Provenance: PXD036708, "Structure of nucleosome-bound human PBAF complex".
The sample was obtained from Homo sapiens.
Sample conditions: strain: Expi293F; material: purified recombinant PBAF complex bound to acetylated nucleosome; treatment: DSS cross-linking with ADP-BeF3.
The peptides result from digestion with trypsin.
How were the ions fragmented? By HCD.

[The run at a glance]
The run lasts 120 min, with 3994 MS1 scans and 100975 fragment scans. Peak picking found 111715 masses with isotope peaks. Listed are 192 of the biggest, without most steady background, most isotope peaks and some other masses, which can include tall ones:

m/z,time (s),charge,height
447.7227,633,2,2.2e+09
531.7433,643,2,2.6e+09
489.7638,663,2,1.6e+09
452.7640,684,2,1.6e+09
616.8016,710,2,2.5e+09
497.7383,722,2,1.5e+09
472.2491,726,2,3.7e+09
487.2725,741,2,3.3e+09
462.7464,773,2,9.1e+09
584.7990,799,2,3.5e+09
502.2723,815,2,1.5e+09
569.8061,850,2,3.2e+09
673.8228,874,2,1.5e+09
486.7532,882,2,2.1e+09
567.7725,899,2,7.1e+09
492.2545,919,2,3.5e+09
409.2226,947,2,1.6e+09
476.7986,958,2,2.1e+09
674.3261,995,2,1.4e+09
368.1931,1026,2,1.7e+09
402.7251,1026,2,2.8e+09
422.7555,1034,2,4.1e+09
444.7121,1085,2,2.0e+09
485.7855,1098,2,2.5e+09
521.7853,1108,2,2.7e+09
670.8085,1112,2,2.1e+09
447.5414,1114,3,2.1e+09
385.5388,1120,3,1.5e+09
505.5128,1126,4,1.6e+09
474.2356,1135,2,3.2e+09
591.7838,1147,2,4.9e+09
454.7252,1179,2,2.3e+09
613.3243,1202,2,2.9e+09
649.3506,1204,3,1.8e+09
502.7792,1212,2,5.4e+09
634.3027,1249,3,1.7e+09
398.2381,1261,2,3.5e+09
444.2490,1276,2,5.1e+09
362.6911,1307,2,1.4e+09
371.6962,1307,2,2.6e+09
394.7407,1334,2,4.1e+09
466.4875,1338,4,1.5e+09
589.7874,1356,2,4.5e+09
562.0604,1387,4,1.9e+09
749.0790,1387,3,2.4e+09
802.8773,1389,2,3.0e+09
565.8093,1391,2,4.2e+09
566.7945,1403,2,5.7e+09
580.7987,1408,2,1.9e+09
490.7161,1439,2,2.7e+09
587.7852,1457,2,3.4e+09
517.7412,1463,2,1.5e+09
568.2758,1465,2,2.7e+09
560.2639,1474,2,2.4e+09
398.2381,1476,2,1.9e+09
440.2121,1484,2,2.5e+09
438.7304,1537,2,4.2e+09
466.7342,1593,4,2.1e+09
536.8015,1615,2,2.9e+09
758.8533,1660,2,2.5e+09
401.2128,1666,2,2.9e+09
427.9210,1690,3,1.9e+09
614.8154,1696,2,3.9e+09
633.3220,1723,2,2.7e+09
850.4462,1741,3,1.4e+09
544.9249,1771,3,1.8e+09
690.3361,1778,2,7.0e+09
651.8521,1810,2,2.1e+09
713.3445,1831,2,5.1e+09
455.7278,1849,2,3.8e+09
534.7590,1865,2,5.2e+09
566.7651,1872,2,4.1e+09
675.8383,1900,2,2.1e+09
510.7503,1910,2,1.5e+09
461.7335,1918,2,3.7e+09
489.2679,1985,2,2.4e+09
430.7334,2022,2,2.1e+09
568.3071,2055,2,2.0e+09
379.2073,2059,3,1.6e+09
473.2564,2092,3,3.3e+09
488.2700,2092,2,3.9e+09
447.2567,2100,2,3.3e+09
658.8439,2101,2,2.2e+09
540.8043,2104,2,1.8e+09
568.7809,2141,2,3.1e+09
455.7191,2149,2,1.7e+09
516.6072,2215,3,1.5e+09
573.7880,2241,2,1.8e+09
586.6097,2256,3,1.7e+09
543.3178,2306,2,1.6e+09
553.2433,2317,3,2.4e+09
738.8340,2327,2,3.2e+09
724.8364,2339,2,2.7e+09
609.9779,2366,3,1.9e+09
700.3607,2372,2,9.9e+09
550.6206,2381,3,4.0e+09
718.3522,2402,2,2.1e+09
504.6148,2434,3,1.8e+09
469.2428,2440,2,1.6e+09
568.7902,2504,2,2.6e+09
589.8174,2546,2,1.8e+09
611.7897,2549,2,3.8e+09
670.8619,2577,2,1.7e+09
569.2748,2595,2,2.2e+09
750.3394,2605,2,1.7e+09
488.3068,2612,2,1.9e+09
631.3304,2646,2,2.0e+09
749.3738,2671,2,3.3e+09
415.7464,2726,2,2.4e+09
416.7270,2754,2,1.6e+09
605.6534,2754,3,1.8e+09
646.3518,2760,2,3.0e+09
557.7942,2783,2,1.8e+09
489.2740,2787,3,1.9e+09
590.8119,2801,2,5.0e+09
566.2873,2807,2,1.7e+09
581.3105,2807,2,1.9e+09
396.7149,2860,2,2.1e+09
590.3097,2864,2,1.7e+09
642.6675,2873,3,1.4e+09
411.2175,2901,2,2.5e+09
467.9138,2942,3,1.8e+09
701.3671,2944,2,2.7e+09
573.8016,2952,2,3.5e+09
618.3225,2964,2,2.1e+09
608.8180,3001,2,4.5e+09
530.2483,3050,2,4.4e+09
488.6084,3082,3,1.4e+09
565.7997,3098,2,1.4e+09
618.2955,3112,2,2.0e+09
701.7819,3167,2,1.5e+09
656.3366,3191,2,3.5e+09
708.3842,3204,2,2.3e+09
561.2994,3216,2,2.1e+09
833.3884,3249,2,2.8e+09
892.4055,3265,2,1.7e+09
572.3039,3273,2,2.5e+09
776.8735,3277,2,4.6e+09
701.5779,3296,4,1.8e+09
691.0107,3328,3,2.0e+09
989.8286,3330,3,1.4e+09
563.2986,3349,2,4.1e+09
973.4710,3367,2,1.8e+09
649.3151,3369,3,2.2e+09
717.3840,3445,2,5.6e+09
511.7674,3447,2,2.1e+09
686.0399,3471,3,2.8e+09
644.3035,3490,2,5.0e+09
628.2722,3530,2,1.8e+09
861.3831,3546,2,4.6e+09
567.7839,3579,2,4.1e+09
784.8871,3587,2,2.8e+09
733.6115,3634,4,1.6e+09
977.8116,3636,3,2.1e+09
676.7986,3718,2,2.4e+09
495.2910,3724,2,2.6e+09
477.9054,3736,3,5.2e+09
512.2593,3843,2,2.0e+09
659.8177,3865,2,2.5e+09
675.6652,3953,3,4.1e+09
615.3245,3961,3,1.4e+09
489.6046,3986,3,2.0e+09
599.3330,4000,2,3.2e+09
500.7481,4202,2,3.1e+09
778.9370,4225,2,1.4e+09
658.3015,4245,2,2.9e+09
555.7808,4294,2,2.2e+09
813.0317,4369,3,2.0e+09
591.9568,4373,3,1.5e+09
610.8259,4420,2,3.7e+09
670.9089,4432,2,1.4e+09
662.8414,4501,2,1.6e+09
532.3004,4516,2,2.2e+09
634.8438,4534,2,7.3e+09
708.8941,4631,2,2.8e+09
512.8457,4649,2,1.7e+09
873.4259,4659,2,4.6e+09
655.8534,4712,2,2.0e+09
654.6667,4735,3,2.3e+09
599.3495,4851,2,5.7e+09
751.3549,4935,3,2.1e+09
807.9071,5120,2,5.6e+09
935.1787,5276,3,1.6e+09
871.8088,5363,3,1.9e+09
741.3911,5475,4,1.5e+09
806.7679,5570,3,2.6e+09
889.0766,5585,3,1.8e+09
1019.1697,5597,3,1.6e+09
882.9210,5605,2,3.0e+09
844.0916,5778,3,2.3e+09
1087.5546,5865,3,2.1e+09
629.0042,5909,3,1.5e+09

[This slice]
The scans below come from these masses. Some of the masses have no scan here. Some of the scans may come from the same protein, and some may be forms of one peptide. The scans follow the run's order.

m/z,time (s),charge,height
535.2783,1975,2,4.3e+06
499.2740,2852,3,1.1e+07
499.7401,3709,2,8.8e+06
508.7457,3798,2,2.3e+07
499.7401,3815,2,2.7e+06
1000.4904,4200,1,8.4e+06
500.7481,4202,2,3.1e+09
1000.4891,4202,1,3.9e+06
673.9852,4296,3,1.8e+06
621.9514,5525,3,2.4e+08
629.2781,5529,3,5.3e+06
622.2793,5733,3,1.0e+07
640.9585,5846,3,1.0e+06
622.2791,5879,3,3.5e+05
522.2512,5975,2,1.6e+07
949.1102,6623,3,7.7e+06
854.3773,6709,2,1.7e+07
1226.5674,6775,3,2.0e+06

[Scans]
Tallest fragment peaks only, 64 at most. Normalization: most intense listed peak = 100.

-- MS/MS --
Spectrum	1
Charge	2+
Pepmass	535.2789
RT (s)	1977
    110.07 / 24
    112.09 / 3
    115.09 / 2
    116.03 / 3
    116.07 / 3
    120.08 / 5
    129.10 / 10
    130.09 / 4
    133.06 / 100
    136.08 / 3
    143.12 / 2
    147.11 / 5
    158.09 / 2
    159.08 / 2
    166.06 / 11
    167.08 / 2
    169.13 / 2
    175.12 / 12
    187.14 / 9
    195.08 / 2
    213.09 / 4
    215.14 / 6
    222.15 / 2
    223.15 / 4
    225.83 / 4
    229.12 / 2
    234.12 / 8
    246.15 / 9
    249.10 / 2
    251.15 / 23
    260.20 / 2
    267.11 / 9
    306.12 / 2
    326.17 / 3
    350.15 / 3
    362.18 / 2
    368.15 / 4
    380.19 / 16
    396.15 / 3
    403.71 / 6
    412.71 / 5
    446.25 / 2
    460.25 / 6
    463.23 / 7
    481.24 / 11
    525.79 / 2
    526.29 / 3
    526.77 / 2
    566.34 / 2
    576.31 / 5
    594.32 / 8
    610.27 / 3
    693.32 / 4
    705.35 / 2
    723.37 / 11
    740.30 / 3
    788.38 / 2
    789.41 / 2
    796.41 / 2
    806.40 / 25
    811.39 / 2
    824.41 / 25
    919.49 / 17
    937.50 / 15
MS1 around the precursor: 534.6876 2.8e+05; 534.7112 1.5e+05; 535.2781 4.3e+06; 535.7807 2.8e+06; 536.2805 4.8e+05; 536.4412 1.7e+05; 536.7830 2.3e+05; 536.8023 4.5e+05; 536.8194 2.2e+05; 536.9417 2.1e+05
Matches:
- IHETIETIN (prob. 0.99)
From: SWI/SNF-related matrix-associated actin-dependent regulator of chromatin subfamily D member 1 (SMARCD1, Q96GM5)
Interpreted peaks:
y1	133.06
y2	246.15
b2	251.15
b3	380.19
b4	481.24
b5	594.32
b6	723.37
b7	824.41
b7(2+)	412.71
b8	937.50
y1-NH3	116.03
y2-NH3	229.12
b3-H2O	362.18
b4-H2O	463.23
b5-H2O	576.31
b7-H2O	806.40
b7-H2O(2+)	403.71
b8-H2O	919.49
b8-H2O(2+)	460.25
a2	223.15
a7	796.41
TI-CO internal	187.14
TI internal	215.14
HE-H2O internal	249.10
HE internal	267.11
HET-H2O internal	350.15
HET internal	368.15
immonium H	110.07

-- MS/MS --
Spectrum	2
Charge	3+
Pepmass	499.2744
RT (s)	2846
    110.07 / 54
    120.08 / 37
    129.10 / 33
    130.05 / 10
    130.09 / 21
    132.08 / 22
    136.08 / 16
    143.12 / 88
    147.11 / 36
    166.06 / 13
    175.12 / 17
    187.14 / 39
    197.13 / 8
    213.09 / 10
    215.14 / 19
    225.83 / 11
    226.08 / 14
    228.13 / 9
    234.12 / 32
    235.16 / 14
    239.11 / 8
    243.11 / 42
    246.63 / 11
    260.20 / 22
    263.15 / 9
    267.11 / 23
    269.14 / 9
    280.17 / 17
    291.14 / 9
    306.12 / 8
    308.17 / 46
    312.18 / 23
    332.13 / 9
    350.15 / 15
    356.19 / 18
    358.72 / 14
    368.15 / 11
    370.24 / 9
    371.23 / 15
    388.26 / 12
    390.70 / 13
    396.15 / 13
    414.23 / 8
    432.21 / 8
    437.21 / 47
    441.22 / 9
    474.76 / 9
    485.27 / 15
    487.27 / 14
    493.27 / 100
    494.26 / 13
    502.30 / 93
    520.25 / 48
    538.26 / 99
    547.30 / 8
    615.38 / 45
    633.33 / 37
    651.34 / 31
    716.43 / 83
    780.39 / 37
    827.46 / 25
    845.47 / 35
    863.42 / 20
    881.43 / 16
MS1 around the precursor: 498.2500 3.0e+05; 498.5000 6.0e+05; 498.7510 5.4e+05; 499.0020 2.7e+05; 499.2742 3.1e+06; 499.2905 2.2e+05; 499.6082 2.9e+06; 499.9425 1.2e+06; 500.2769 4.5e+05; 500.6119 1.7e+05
Matches:
- IH[+57.0215]ETIETINQLK (prob. 0.50)
- [+57.0215]-IHETIETINQLK (prob. 0.25)
Too few site-determining ions to place the modification firmly.
From: SWI/SNF-related matrix-associated actin-dependent regulator of chromatin subfamily D member 1 (SMARCD1, Q96GM5), if the peptide is right
Interpreted peaks for the first candidate:
y1	147.11
y2	260.20
y3	388.26
y4	502.30
y5	615.38
y6	716.43
y6(2+)	358.72
y7	845.47
b2	308.17
b3	437.21
b4	538.26
b5	651.34
b6	780.39
b6(2+)	390.70
b7	881.43
b7(2+)	441.22
y1-H2O	129.10
y1-NH3	130.09
y3-H2O	370.24
y3-NH3	371.23
y4-NH3	485.27
y7-H2O	827.46
y7-H2O(2+)	414.23
b4-H2O	520.25
b5-H2O	633.33
b7-H2O	863.42
b7-H2O(2+)	432.21
a2	280.17
precursor-H2O(3+)	493.27
TI-CO internal	187.14
TI-H2O internal	197.13
TI internal	215.14
IN internal	228.13
NQ internal	243.11
INQ internal	356.19
immonium H	110.07

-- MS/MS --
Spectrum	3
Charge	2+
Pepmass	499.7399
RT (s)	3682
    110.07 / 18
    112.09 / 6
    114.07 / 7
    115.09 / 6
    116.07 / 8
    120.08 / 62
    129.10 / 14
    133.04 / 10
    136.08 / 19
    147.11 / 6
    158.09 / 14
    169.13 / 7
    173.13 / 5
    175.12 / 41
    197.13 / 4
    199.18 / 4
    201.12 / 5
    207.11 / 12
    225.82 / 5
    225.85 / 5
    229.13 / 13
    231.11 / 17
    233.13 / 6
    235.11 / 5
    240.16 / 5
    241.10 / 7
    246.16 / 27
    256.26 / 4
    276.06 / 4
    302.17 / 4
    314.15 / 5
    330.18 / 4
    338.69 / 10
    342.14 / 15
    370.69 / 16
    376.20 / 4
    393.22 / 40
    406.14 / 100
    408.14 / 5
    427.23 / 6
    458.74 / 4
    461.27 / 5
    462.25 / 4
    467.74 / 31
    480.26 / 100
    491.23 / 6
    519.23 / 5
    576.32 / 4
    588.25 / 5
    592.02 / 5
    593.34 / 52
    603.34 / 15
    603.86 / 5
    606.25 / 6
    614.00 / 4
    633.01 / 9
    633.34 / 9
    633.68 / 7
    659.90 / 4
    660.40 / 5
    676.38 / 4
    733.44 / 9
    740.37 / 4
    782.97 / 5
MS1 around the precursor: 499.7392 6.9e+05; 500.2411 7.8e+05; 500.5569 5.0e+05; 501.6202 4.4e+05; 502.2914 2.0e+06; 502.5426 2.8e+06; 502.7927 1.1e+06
Matches:
- [-18.0106]-EFM[+15.9949]LSFAR (prob. 0.75)
From: SWI/SNF-related matrix-associated actin-dependent regulator of chromatin subfamily D member 1 (SMARCD1, Q96GM5), if the peptide is right
Interpreted peaks:
y1	175.12
y2	246.16
y3	393.22
y4	480.26
y5	593.34
y6	740.37
y6(2+)	370.69
b3	406.14
b4	519.23
b5	606.25
y1-NH3	158.09
y2-NH3	229.13
y3-NH3	376.20
y4-H2O	462.25
y6-CH4SO	676.38
y6-CH4SO(2+)	338.69
b2-H2O	241.10
b3-CH4SO	342.14
b5-H2O	588.25
a2	231.11
precursor-CH4SO(2+)	467.74
precursor-NH3(2+)	491.23
LS-CO internal	173.13
LS internal	201.12
SF-CO internal	207.11
SF internal	235.11
immonium R-NH3	112.09
immonium F	120.08

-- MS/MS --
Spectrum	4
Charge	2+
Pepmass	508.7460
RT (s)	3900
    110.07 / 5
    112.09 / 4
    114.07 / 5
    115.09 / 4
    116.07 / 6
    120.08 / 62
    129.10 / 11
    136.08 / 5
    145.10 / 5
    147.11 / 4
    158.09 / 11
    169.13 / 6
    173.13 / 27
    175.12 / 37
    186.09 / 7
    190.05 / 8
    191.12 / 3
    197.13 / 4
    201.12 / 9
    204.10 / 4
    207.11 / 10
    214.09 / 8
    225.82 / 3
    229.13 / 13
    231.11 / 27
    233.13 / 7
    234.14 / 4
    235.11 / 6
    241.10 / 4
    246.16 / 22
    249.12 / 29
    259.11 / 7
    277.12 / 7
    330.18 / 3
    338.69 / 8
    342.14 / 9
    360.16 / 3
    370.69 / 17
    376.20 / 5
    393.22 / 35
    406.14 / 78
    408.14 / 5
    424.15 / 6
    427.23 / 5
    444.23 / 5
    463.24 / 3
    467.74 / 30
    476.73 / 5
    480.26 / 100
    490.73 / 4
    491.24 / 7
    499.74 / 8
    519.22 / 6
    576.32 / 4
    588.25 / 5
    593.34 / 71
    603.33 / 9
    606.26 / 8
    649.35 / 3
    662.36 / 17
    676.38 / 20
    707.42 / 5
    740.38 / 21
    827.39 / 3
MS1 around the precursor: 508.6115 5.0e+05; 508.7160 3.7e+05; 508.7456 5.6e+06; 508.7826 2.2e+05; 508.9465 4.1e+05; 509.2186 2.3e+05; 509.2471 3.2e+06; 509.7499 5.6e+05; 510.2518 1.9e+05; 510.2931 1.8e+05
Matches:
- EFM[+15.9949]LSFAR (prob. 0.99)
From: SWI/SNF-related matrix-associated actin-dependent regulator of chromatin subfamily D member 1 (SMARCD1, Q96GM5)
Interpreted peaks:
y1	175.12
y2	246.16
y3	393.22
y4	480.26
y5	593.34
y6	740.38
y6(2+)	370.69
y7(2+)	444.23
b2	277.12
b3	424.15
y1-NH3	158.09
y2-NH3	229.13
y3-NH3	376.20
y5-NH3	576.32
y6-CH4SO	676.38
y6-CH4SO(2+)	338.69
b2-H2O	259.11
b3-CH4SO	360.16
b3-H2O	406.14
b4-H2O	519.22
b5-H2O	606.26
a2	249.12
precursor-H2O(2+)	499.74
LS-CO internal	173.13
LS internal	201.12
SF-CO internal	207.11
SF internal	235.11
immonium R-NH3	112.09
immonium F	120.08

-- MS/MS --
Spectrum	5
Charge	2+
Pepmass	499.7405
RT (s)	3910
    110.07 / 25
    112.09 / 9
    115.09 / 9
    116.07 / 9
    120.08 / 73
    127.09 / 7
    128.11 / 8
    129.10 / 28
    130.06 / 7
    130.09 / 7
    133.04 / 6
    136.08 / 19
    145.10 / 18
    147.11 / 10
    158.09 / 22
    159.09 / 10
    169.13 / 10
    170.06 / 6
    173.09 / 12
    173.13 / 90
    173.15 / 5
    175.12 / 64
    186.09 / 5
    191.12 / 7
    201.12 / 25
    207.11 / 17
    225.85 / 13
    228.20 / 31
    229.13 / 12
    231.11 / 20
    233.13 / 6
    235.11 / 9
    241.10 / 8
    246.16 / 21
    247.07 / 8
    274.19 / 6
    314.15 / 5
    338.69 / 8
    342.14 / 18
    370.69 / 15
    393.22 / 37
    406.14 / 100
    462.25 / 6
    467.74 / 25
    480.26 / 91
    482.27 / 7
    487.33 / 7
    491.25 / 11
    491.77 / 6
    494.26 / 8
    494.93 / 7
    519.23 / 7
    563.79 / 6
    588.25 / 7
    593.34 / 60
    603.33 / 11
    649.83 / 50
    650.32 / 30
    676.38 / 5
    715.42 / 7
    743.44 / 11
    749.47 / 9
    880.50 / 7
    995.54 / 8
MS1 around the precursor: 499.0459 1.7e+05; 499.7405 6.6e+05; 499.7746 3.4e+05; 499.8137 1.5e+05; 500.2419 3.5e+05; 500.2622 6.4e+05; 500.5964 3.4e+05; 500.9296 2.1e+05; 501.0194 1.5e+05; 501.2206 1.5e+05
Relative to scan 4, this peptide measures about 18.01 Da lighter. Shared peaks include scan 4's y1, y2, y3, y4, y5 and y6(2+). Moved by the same mass: that scan's b3 to 406.14.
Matches:
- [-18.0106]-EFM[+15.9949]LSFAR (prob. 0.75)
From: SWI/SNF-related matrix-associated actin-dependent regulator of chromatin subfamily D member 1 (SMARCD1, Q96GM5), if the peptide is right
Interpreted peaks:
y1	175.12
y2	246.16
y3	393.22
y4	480.26
y5	593.34
y6(2+)	370.69
b3	406.14
b4	519.23
y1-NH3	158.09
y2-NH3	229.13
y4-H2O	462.25
y6-CH4SO	676.38
y6-CH4SO(2+)	338.69
b2-H2O	241.10
b3-CH4SO	342.14
b5-H2O	588.25
a2	231.11
precursor-CH4SO(2+)	467.74
LS-CO internal	173.13
LS internal	201.12
SF-CO internal	207.11
SF internal	235.11
immonium R-NH3	112.09
immonium F	120.08

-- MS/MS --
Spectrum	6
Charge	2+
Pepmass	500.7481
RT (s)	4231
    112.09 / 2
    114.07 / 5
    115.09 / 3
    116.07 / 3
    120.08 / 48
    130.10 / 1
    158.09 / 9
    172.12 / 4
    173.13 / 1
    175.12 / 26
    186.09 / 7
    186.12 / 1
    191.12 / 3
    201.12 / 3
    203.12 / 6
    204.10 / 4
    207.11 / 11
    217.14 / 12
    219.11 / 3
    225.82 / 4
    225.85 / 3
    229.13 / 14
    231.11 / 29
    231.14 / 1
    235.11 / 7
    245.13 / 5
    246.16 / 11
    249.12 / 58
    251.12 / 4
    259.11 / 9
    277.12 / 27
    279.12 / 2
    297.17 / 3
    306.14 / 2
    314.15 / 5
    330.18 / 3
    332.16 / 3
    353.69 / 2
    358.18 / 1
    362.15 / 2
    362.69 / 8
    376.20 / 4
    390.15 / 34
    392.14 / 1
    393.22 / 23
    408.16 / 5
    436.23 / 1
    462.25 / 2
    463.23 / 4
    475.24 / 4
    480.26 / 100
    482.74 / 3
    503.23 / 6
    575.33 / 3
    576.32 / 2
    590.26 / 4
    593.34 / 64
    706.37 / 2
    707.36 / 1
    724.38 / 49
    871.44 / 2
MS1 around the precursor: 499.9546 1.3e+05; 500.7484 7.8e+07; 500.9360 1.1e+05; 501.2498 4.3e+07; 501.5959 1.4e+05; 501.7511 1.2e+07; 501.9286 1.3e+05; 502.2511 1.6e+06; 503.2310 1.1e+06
Against scan 4, this peptide measures about 16.00 Da lighter. The peaks in common include that scan's b2, y1, y2, y3, y4 and y5. Shifted by that mass, divided by the ion's charge: that scan's b3 to 408.16, y6 to 724.38, y6(2+) to 362.69, y7(2+) to 436.23.
Matches:
- EFMLSFAR (prob. 0.99)
From: SWI/SNF-related matrix-associated actin-dependent regulator of chromatin subfamily D member 1 (SMARCD1, Q96GM5)
Interpreted peaks:
y1	175.12
y2	246.16
y3	393.22
y4	480.26
y5	593.34
y5(2+)	297.17
y6	724.38
y6(2+)	362.69
y7	871.44
y7(2+)	436.23
b2	277.12
b3	408.16
y1-NH3	158.09
y2-NH3	229.13
y3-NH3	376.20
y4-H2O	462.25
y4-NH3	463.23
y5-H2O	575.33
y5-NH3	576.32
y6-H2O	706.37
y6-NH3	707.36
y6-H2O(2+)	353.69
b2-H2O	259.11
b3-H2O	390.15
b4-H2O	503.23
b5-H2O	590.26
a2	249.12
LS-CO internal	173.13
FA-CO internal	191.12
LS internal	201.12
SF-CO internal	207.11
ML-CO internal	217.14
FA internal	219.11
SF internal	235.11
ML internal	245.13
FM-CO internal	251.12
FM internal	279.12
SFA internal	306.14
MLS-H2O internal	314.15
MLS internal	332.16
immonium R-NH3	112.09
immonium F	120.08

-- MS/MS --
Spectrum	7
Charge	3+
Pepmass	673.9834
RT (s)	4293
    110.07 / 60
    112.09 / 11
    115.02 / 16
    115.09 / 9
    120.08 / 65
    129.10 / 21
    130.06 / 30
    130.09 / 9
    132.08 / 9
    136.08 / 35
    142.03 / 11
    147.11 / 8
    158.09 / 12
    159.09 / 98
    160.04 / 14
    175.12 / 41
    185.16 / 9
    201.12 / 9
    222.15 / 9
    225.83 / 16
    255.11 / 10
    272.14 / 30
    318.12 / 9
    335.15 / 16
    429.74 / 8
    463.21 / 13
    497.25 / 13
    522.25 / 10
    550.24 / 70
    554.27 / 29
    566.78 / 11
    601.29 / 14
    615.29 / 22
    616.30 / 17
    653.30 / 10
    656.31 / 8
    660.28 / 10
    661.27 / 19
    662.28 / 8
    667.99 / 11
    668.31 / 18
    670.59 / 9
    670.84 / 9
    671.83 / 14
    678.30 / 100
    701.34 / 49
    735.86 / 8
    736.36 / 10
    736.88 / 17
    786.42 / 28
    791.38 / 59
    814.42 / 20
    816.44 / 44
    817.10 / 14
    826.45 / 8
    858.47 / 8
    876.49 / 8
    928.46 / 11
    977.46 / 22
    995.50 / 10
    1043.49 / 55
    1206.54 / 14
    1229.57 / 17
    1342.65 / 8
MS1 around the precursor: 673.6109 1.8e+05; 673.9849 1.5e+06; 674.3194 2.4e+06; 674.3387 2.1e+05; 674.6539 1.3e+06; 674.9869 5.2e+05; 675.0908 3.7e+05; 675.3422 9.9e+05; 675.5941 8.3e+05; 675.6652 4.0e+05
Matches:
- RDPQGFINDWLQSQC[+57.0215]R (prob. 0.99)
From: SWI/SNF-related matrix-associated actin-dependent regulator of chromatin subfamily D member 1 (SMARCD1, Q96GM5)
Interpreted peaks:
y1	175.12
y2	335.15
y3	463.21
y4	550.24
y5	678.30
y6	791.38
y7	977.46
y9	1206.54
b2	272.14
b4	497.25
b5	554.27
b6	701.34
b7	814.42
b8	928.46
b9	1043.49
b9(2+)	522.25
b10	1229.57
b10(2+)	615.29
b11	1342.65
b11(2+)	671.83
b12(2+)	735.86
y1-NH3	158.09
y2-NH3	318.12
y5-NH3	661.27
b2-NH3	255.11
a7	786.42
precursor-H2O(3+)	667.99
precursor-NH3(3+)	668.31
immonium R-NH3	112.09
immonium F	120.08
immonium W	159.09
b12(2+)+i	736.36

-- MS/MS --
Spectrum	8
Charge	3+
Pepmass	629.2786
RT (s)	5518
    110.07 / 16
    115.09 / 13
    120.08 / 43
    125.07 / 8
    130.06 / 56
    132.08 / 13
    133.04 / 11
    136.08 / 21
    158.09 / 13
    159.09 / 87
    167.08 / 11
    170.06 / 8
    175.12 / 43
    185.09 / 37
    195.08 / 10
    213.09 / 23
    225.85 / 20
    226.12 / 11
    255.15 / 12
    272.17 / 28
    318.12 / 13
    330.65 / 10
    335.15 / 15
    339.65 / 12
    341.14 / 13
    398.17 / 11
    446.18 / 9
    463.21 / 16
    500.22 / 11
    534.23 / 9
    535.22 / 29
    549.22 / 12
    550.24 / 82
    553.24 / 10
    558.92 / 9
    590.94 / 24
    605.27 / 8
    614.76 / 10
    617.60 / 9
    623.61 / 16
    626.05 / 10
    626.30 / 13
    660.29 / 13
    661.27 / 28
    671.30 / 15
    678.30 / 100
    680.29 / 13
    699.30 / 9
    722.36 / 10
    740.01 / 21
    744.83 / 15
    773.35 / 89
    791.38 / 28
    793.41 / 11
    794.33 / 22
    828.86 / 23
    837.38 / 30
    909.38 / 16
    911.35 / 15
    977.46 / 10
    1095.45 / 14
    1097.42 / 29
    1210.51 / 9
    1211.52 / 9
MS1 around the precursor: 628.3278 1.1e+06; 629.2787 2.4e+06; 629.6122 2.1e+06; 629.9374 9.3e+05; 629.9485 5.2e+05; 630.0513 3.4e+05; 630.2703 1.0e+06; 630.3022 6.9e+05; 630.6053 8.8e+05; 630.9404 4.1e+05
Relative to scan 7, this peptide measures about 134.11 Da lighter. Recurring here: that scan's y1, y2, y3, y4, y5, y6 and y7. Shifted by that mass: that scan's b9 to 909.38 (b8 here), b10 to 1095.45 (b9 here).
Matches:
- DPQGFINDWLQSQC[+57.0215]R, carrying a sodium ion in place of a proton (+21.982 Da) at an undetermined site (prob. 0.90)
From: SWI/SNF-related matrix-associated actin-dependent regulator of chromatin subfamily D member 1 (SMARCD1, Q96GM5)
Interpreted peaks:
y1	175.12
y2	335.15
y3	463.21
y4	550.24
y5	678.30
y5(2+)	339.65
y6	791.38
y7	977.46
y9(2+)	614.76
y10(2+)	671.30
y11(2+)	744.83
y12(2+)	773.35
y13(2+)	837.38
y14(3+)	590.94
b2	213.09
b3	341.14
b4	398.17
b8	909.38
b9	1095.45
y1-NH3	158.09
y2-NH3	318.12
y3-NH3	446.18
y5-H2O	660.29
y5-NH3	661.27
y5-H2O(2+)	330.65
y9-H2O	1210.51
y13-NH3(2+)	828.86
b2-H2O	195.08
a2	185.09
precursor-NH3(3+)	623.61
PQ internal	226.12
immonium F	120.08
immonium C(cam)	133.04
immonium W	159.09
y9-H2O+i	1211.52

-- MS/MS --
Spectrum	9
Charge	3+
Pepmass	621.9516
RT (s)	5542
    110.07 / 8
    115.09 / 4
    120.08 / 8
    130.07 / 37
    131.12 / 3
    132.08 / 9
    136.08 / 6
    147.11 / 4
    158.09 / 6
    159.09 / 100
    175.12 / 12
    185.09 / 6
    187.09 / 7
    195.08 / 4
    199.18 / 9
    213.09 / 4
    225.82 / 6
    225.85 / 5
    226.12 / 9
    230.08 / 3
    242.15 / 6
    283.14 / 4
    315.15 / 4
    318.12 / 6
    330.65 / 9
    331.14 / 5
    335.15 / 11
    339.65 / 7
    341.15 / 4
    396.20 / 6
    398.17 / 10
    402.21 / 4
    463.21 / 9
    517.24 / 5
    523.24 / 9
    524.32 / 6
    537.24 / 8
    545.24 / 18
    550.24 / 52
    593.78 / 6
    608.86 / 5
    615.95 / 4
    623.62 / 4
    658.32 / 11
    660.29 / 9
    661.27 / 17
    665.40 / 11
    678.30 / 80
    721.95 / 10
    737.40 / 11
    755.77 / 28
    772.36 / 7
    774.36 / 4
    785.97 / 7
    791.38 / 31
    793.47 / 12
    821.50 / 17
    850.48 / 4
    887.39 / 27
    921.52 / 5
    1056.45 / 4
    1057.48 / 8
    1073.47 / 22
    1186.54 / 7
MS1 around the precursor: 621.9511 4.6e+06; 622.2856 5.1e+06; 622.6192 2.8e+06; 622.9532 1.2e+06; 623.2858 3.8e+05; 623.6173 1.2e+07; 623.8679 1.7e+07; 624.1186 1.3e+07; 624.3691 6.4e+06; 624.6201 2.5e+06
Compared with scan 8, the neutral mass is about 21.98 Da lighter. The peaks in common include that scan's b4, y1, y2, y3, y4, y5, y5(2+) and y6. Moved by the same mass: that scan's b8 to 887.39, b9 to 1073.47.
Matches:
- DPQGFINDWLQSQC[+57.0215]R (prob. 0.98)
From: SWI/SNF-related matrix-associated actin-dependent regulator of chromatin subfamily D member 1 (SMARCD1, Q96GM5)
Interpreted peaks:
y1	175.12
y2	335.15
y3	463.21
y4	550.24
y5	678.30
y5(2+)	339.65
y6	791.38
y6(2+)	396.20
b2	213.09
b3	341.15
b4	398.17
b5	545.24
b6	658.32
b7	772.36
b8	887.39
b9	1073.47
b10	1186.54
y1-NH3	158.09
y2-NH3	318.12
y5-H2O	660.29
y5-NH3	661.27
y5-H2O(2+)	330.65
y6-NH3	774.36
b2-H2O	195.08
b9-NH3	1056.45
a2	185.09
precursor-H2O(3+)	615.95
PQ internal	226.12
ND internal	230.08
LQ internal	242.15
PQG internal	283.14
immonium F	120.08
immonium W	159.09

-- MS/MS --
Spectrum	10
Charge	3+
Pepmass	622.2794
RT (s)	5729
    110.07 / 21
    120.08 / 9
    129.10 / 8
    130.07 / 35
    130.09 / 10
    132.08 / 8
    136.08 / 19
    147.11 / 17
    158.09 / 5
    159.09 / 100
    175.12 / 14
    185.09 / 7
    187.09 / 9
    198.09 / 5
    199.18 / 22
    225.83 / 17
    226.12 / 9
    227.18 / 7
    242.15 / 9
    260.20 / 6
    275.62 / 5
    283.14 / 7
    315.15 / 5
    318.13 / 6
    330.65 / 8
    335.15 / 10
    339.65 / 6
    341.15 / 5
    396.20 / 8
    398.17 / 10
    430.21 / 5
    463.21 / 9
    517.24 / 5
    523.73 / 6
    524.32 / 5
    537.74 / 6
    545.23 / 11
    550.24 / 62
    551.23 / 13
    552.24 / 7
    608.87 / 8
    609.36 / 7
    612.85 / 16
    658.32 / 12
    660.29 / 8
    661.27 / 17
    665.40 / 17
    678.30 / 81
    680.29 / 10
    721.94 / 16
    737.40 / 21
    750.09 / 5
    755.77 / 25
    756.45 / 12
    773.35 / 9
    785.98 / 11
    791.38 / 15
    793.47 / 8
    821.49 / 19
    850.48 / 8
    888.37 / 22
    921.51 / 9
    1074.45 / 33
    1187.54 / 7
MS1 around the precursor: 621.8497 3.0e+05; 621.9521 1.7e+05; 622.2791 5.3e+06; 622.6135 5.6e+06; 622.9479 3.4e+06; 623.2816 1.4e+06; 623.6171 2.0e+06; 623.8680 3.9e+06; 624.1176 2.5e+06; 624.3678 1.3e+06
Against scan 9, the neutral mass is about 0.98 Da heavier. Shared peaks include scan 9's y1, y2, y3, y4, y5, y5(2+), y6 and y6(2+). Moved by the same mass: that scan's b7 to 773.35, b8 to 888.37, b9 to 1074.45, b10 to 1187.54.
Matches:
- DPQGFIN[+0.9840]DWLQSQC[+57.0215]R (prob. 0.98)
From: SWI/SNF-related matrix-associated actin-dependent regulator of chromatin subfamily D member 1 (SMARCD1, Q96GM5)
Interpreted peaks:
y1	175.12
y2	335.15
y3	463.21
y4	550.24
y4(2+)	275.62
y5	678.30
y5(2+)	339.65
y6	791.38
y6(2+)	396.20
b3	341.15
b4	398.17
b5	545.23
b6	658.32
b7	773.35
b8	888.37
b9	1074.45
b10	1187.54
y1-NH3	158.09
y2-NH3	318.13
y5-H2O	660.29
y5-NH3	661.27
y5-H2O(2+)	330.65
y8-H2O(2+)	537.74
a2	185.09
a5	517.24
PQ internal	226.12
LQ internal	242.15
PQG internal	283.14
PQGF internal	430.21
immonium F	120.08
immonium W	159.09

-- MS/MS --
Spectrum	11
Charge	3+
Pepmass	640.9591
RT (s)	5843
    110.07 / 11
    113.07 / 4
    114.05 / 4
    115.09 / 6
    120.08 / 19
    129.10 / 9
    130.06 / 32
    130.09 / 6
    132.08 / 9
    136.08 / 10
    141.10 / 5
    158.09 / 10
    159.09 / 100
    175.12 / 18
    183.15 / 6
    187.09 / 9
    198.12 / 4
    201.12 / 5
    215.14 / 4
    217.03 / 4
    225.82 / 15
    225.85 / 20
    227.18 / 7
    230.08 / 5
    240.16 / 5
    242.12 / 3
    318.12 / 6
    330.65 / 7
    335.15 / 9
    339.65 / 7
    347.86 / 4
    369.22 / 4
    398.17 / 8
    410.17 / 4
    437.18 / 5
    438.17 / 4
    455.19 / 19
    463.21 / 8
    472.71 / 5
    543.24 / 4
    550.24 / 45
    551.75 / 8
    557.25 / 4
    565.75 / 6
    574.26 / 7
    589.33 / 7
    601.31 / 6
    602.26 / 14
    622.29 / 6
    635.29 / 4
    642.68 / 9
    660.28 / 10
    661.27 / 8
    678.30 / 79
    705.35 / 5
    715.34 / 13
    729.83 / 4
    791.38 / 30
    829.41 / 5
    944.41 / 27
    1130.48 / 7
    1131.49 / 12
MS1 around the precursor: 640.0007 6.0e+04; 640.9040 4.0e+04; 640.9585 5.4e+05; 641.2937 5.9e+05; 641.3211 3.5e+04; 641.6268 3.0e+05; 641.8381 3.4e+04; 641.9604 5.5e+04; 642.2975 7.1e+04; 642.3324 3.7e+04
Against scan 9, the neutral mass is about 57.02 Da heavier. The peaks in common include that scan's y1, y2, y3, y4, y5, y5(2+) and y6. Moved by the same mass: scan 9's b3 to 398.17, b4 to 455.19, b5 to 602.26, b6 to 715.34, b8 to 944.41.
Matches:
- [+57.0215]-DPQGFINDWLQSQC[+57.0215]R (prob. 0.65)
- D[+57.0215]PQGFINDWLQSQC[+57.0215]R (prob. 0.05)
Too few site-determining ions to place the modification firmly.
From: SWI/SNF-related matrix-associated actin-dependent regulator of chromatin subfamily D member 1 (SMARCD1, Q96GM5), if the peptide is right
Interpreted peaks for the first candidate:
y1	175.12
y2	335.15
y3	463.21
y4	550.24
y5	678.30
y5(2+)	339.65
y6	791.38
b3	398.17
b4	455.19
b5	602.26
b6	715.34
b8	944.41
b9	1130.48
y1-NH3	158.09
y2-NH3	318.12
y5-H2O	660.28
y5-NH3	661.27
y5-H2O(2+)	330.65
b4-H2O	437.18
b4-NH3	438.17
a2	242.12
a5	574.26
ND internal	230.08
immonium F	120.08
immonium W	159.09

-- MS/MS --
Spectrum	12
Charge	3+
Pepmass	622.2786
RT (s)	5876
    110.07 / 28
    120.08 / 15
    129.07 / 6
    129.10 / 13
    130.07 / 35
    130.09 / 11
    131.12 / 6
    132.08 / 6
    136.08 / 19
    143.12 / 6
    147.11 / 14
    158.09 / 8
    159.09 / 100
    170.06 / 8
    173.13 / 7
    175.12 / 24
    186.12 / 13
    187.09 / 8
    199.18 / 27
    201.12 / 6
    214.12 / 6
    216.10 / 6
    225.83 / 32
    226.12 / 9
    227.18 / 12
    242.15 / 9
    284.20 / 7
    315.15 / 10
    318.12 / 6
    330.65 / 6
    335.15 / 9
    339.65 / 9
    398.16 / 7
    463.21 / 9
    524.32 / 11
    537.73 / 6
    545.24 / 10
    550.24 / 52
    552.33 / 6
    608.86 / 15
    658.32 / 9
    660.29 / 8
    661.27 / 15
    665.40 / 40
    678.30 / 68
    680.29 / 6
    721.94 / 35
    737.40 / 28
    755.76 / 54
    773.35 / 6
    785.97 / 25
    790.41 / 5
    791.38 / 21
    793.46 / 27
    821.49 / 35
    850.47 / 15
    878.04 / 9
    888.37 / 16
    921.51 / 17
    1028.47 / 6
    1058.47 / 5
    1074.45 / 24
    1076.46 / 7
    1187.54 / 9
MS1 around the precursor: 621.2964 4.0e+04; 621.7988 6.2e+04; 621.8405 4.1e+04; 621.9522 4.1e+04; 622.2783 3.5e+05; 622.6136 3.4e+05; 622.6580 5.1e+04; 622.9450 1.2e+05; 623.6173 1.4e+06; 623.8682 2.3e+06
The same precursor as scan 10, but 2 min later. Shared peaks include scan 10's b10, y1, y2, y3, y4, y5, y5(2+) and y6.
Matches:
- DPQGFIN[+0.9840]DWLQSQC[+57.0215]R (prob. 0.98)
From: SWI/SNF-related matrix-associated actin-dependent regulator of chromatin subfamily D member 1 (SMARCD1, Q96GM5)
Interpreted peaks:
y1	175.12
y2	335.15
y3	463.21
y4	550.24
y5	678.30
y5(2+)	339.65
y6	791.38
b4	398.16
b5	545.24
b6	658.32
b7	773.35
b8	888.37
b9	1074.45
b10	1187.54
y1-NH3	158.09
y2-NH3	318.12
y5-H2O	660.29
y5-NH3	661.27
y5-H2O(2+)	330.65
immonium F	120.08
immonium W	159.09

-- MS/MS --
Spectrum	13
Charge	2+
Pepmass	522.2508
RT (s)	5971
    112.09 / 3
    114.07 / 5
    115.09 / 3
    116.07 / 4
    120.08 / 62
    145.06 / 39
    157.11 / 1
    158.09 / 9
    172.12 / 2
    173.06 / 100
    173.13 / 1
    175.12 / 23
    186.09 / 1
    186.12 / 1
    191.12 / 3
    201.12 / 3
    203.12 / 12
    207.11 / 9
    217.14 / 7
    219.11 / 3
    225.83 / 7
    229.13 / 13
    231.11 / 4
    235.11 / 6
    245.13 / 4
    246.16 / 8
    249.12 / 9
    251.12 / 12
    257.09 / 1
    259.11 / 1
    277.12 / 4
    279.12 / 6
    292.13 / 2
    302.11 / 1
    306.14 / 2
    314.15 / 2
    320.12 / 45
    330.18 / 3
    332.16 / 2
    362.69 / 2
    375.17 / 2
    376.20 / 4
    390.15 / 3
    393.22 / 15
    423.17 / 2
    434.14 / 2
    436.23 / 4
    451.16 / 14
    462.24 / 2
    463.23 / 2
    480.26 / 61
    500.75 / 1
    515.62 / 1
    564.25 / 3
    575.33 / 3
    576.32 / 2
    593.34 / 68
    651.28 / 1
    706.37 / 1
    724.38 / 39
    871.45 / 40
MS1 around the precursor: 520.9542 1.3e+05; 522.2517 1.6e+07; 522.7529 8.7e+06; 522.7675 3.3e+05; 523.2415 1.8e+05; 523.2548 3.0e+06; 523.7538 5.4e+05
Against scan 6, this peptide measures about 43.01 Da heavier. Recurring here: that scan's y2, y3, y4, y5, y6, y6(2+), y7 and y7(2+). Moved by the same mass: scan 6's b2 to 320.12, b3 to 451.16.
Matches:
- [+43.0058]-EFMLSFAR (prob. 0.90)
From: SWI/SNF-related matrix-associated actin-dependent regulator of chromatin subfamily D member 1 (SMARCD1, Q96GM5)
Interpreted peaks:
y1	175.12
y2	246.16
y3	393.22
y4	480.26
y5	593.34
y6	724.38
y6(2+)	362.69
y7	871.45
y7(2+)	436.23
b1	173.06
b2	320.12
b3	451.16
b4	564.25
b5	651.28
y1-H2O	157.11
y1-NH3	158.09
y2-NH3	229.13
y3-NH3	376.20
y4-H2O	462.24
y4-NH3	463.23
y5-H2O	575.33
y5-NH3	576.32
y6-H2O	706.37
b2-H2O	302.11
a1	145.06
a2	292.13
a3	423.17
LS-CO internal	173.13
FA-CO internal	191.12
LS internal	201.12
SF-CO internal	207.11
ML-CO internal	217.14
FA internal	219.11
SF internal	235.11
ML internal	245.13
FM-CO internal	251.12
FM internal	279.12
SFA internal	306.14
MLS-H2O internal	314.15
MLS internal	332.16
immonium R-NH3	112.09
immonium F	120.08

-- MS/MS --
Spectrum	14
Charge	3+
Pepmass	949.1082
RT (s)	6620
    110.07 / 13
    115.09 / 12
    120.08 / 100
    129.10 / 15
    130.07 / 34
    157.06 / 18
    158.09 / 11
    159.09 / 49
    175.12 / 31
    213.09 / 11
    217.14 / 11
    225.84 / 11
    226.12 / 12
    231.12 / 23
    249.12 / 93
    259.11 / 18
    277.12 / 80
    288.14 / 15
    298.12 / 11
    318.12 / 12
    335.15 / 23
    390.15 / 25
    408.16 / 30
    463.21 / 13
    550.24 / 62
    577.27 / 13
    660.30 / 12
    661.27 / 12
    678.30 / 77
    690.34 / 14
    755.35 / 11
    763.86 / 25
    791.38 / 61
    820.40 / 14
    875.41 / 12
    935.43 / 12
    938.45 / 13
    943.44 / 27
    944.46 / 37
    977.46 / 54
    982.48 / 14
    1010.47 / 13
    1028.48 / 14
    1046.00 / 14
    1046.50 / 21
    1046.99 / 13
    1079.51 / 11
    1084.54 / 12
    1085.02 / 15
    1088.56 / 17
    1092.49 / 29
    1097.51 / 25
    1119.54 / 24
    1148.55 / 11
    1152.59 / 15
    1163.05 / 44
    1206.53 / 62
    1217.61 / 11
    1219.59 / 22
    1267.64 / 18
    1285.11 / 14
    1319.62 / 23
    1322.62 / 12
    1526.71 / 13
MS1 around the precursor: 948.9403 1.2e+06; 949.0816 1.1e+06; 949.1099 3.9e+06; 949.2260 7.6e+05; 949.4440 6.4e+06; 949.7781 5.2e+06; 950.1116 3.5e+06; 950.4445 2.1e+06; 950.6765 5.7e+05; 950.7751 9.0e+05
Relative to scan 7, this peptide measures about 825.37 Da heavier. The peaks in common include that scan's y1, y2, y3, y4, y5, y6, y7 and y9. Moved by the same mass, divided by the ion's charge: scan 7's b2 to 1097.51 (b9 here), b4 to 1322.62 (b11 here), b6 to 1526.71 (b13 here), b12(2+) to 1148.55 (b19(2+) here).
Matches:
- EFMLSFARDPQGFINDWLQSQC[+57.0215]R (prob. 0.99)
From: SWI/SNF-related matrix-associated actin-dependent regulator of chromatin subfamily D member 1 (SMARCD1, Q96GM5)
Interpreted peaks:
y1	175.12
y2	335.15
y3	463.21
y4	550.24
y5	678.30
y6	791.38
y7	977.46
y8	1092.49
y9	1206.53
y10	1319.62
y16(2+)	1010.47
y17(2+)	1046.00
y18(2+)	1119.54
y19(2+)	1163.05
y20(2+)	1219.59
y21(2+)	1285.11
b2	277.12
b3	408.16
b6	755.35
b8	982.48
b9	1097.51
b11	1322.62
b13	1526.71
b13(2+)	763.86
b14(2+)	820.40
b19(2+)	1148.55
y1-NH3	158.09
y2-NH3	318.12
y5-NH3	661.27
b2-H2O	259.11
b3-H2O	390.15
b9-H2O	1079.51
a2	249.12
precursor-NH3(3+)	943.44
DP internal	213.09
PQ internal	226.12
immonium F	120.08
immonium W	159.09
y17(2+)+i	1046.50

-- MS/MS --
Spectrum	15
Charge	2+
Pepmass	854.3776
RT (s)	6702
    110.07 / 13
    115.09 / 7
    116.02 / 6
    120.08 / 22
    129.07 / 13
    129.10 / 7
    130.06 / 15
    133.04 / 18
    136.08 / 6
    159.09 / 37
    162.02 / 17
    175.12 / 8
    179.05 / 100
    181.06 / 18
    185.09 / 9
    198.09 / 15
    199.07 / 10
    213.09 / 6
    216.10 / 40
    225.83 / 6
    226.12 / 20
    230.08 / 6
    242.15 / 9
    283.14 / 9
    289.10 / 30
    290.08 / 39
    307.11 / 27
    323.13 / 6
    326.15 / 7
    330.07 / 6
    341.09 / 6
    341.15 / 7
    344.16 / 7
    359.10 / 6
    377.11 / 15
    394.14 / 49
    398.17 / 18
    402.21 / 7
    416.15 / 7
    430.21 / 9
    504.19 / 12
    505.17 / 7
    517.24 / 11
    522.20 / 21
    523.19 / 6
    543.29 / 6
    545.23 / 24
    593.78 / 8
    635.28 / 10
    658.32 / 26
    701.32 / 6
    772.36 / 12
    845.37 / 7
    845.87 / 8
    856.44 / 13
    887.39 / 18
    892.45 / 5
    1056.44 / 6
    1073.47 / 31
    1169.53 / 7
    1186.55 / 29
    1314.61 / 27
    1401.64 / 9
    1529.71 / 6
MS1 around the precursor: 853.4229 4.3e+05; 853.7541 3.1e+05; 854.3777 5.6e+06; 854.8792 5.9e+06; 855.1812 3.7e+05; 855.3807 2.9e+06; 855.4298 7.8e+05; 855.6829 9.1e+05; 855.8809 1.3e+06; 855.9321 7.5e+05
Against scan 9, the neutral mass is about 156.09 Da lighter. Recurring here: that scan's b3, b4, b5, b6, b7, b8, b9 and b10. Moved by the same mass: scan 9's y3 to 307.11 (y2 here), y4 to 394.14 (y3 here), y5 to 522.20 (y4 here), y6 to 635.28 (y5 here).
Matches:
- DPQGFINDWLQSQC[+57.0215] (prob. 0.90)
From: SWI/SNF-related matrix-associated actin-dependent regulator of chromatin subfamily D member 1 (SMARCD1, Q96GM5)
Interpreted peaks:
y1	179.05
y2	307.11
y3	394.14
y4	522.20
y5	635.28
b2	213.09
b3	341.15
b4	398.17
b5	545.23
b6	658.32
b7	772.36
b8	887.39
b9	1073.47
b10	1186.55
b11	1314.61
b12	1401.64
b13	1529.71
y2-H2O	289.10
y2-NH3	290.08
y3-NH3	377.11
y4-H2O	504.19
y4-NH3	505.17
b3-H2O	323.13
b9-NH3	1056.44
b10-NH3	1169.53
a2	185.09
a5	517.24
precursor-H2O(2+)	845.37
QS-H2O internal	198.09
QS internal	216.10
PQ internal	226.12
ND internal	230.08
LQ internal	242.15
PQG internal	283.14
QSQ-H2O internal	326.15
QSQ internal	344.16
NDW internal	416.15
PQGF internal	430.21
immonium F	120.08
immonium C(cam)	133.04
immonium W	159.09
precursor-H2O(2+)+i	845.87

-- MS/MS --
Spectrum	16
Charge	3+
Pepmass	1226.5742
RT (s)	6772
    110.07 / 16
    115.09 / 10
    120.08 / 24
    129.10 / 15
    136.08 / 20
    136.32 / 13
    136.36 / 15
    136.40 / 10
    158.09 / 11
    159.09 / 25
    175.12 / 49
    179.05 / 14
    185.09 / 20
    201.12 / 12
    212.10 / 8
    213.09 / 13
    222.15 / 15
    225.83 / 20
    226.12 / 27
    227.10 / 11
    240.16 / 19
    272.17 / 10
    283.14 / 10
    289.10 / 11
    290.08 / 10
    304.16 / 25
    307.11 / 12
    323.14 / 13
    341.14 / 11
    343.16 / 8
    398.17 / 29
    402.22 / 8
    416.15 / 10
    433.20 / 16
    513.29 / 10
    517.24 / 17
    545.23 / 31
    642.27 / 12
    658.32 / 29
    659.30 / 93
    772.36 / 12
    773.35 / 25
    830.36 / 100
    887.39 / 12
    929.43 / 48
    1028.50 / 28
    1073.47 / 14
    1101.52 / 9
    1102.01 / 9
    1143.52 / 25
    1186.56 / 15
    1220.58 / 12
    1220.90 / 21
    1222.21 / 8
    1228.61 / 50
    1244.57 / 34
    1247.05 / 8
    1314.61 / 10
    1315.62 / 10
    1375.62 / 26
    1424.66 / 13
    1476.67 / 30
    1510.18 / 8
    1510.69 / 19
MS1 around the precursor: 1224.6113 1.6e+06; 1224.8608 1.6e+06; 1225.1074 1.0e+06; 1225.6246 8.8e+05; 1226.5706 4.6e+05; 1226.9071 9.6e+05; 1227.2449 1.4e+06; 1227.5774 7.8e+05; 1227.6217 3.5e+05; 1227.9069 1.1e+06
Compared with scan 9, the neutral mass is about 1813.87 Da heavier. The peaks in common include that scan's b4, b5, b6, b7, b8, b9, b10 and y1.
Matches:
- DPQGFINDWLQSQC[+57.0215]RDLKTMTDVVGNPEEER (prob. 0.90)
From: SWI/SNF-related matrix-associated actin-dependent regulator of chromatin subfamily D member 1 (SMARCD1, Q96GM5)
Interpreted peaks:
y1	175.12
y2	304.16
y3	433.20
y5	659.30
y6	773.35
y7	830.36
y8	929.43
y9	1028.50
y10	1143.52
y11	1244.57
y12	1375.62
y13	1476.67
y25(2+)	1510.69
b2	213.09
b3	341.14
b4	398.17
b5	545.23
b6	658.32
b7	772.36
b8	887.39
b9	1073.47
b10	1186.56
b11	1314.61
b18(2+)	1101.52
b24(2+)	1424.66
y1-NH3	158.09
y5-NH3	642.27
b3-H2O	323.14
a2	185.09
a5	517.24
precursor-NH3(3+)	1220.90
NP internal	212.10
PQ internal	226.12
PE internal	227.10
PQG internal	283.14
QC[+57.0215] internal	289.10
IND internal	343.16
NDW internal	416.15
immonium F	120.08
immonium W	159.09

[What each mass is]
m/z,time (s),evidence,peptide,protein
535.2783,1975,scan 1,IHETIETIN,SMARCD1
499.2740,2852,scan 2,IH[+57.0215]ETIETINQLK (only a guess),"SMARCD1, if the peptide is right"
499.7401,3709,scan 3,[-18.0106]-EFM[+15.9949]LSFAR (uncertain),"SMARCD1, if the peptide is right"
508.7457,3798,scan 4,EFM[+15.9949]LSFAR,SMARCD1
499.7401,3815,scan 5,[-18.0106]-EFM[+15.9949]LSFAR (uncertain),"SMARCD1, if the peptide is right"
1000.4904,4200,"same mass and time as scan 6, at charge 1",EFMLSFAR,SMARCD1
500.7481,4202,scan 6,EFMLSFAR,SMARCD1
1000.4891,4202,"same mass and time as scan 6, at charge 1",EFMLSFAR,SMARCD1
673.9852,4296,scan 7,RDPQGFINDWLQSQC[+57.0215]R,SMARCD1
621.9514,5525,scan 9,DPQGFINDWLQSQC[+57.0215]R,SMARCD1
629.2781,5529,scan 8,"DPQGFINDWLQSQC[+57.0215]R and a sodium ion in place of a proton (+21.982 Da), position not fixed by the fragments",SMARCD1
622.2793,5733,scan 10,DPQGFIN[+0.9840]DWLQSQC[+57.0215]R,SMARCD1
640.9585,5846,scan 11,[+57.0215]-DPQGFINDWLQSQC[+57.0215]R (uncertain),"SMARCD1, if the peptide is right"
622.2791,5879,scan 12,DPQGFIN[+0.9840]DWLQSQC[+57.0215]R,SMARCD1
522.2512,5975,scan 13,[+43.0058]-EFMLSFAR,SMARCD1
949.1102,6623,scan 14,EFMLSFARDPQGFINDWLQSQC[+57.0215]R,SMARCD1
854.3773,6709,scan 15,DPQGFINDWLQSQC[+57.0215],SMARCD1
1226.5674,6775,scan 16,DPQGFINDWLQSQC[+57.0215]RDLKTMTDVVGNPEEER,SMARCD1

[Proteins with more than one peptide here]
- Scans 1, 4, 6, 7, 8, 9, 10, 12, 13, 14, 15 and 16: 7 peptides of SWI/SNF-related matrix-associated actin-dependent regulator of chromatin subfamily D member 1 (SMARCD1, Q96GM5). These scans cover residues 424-432 and 439-477 of its 515 residues. Scans 2, 3, 5 and 11 may belong here too.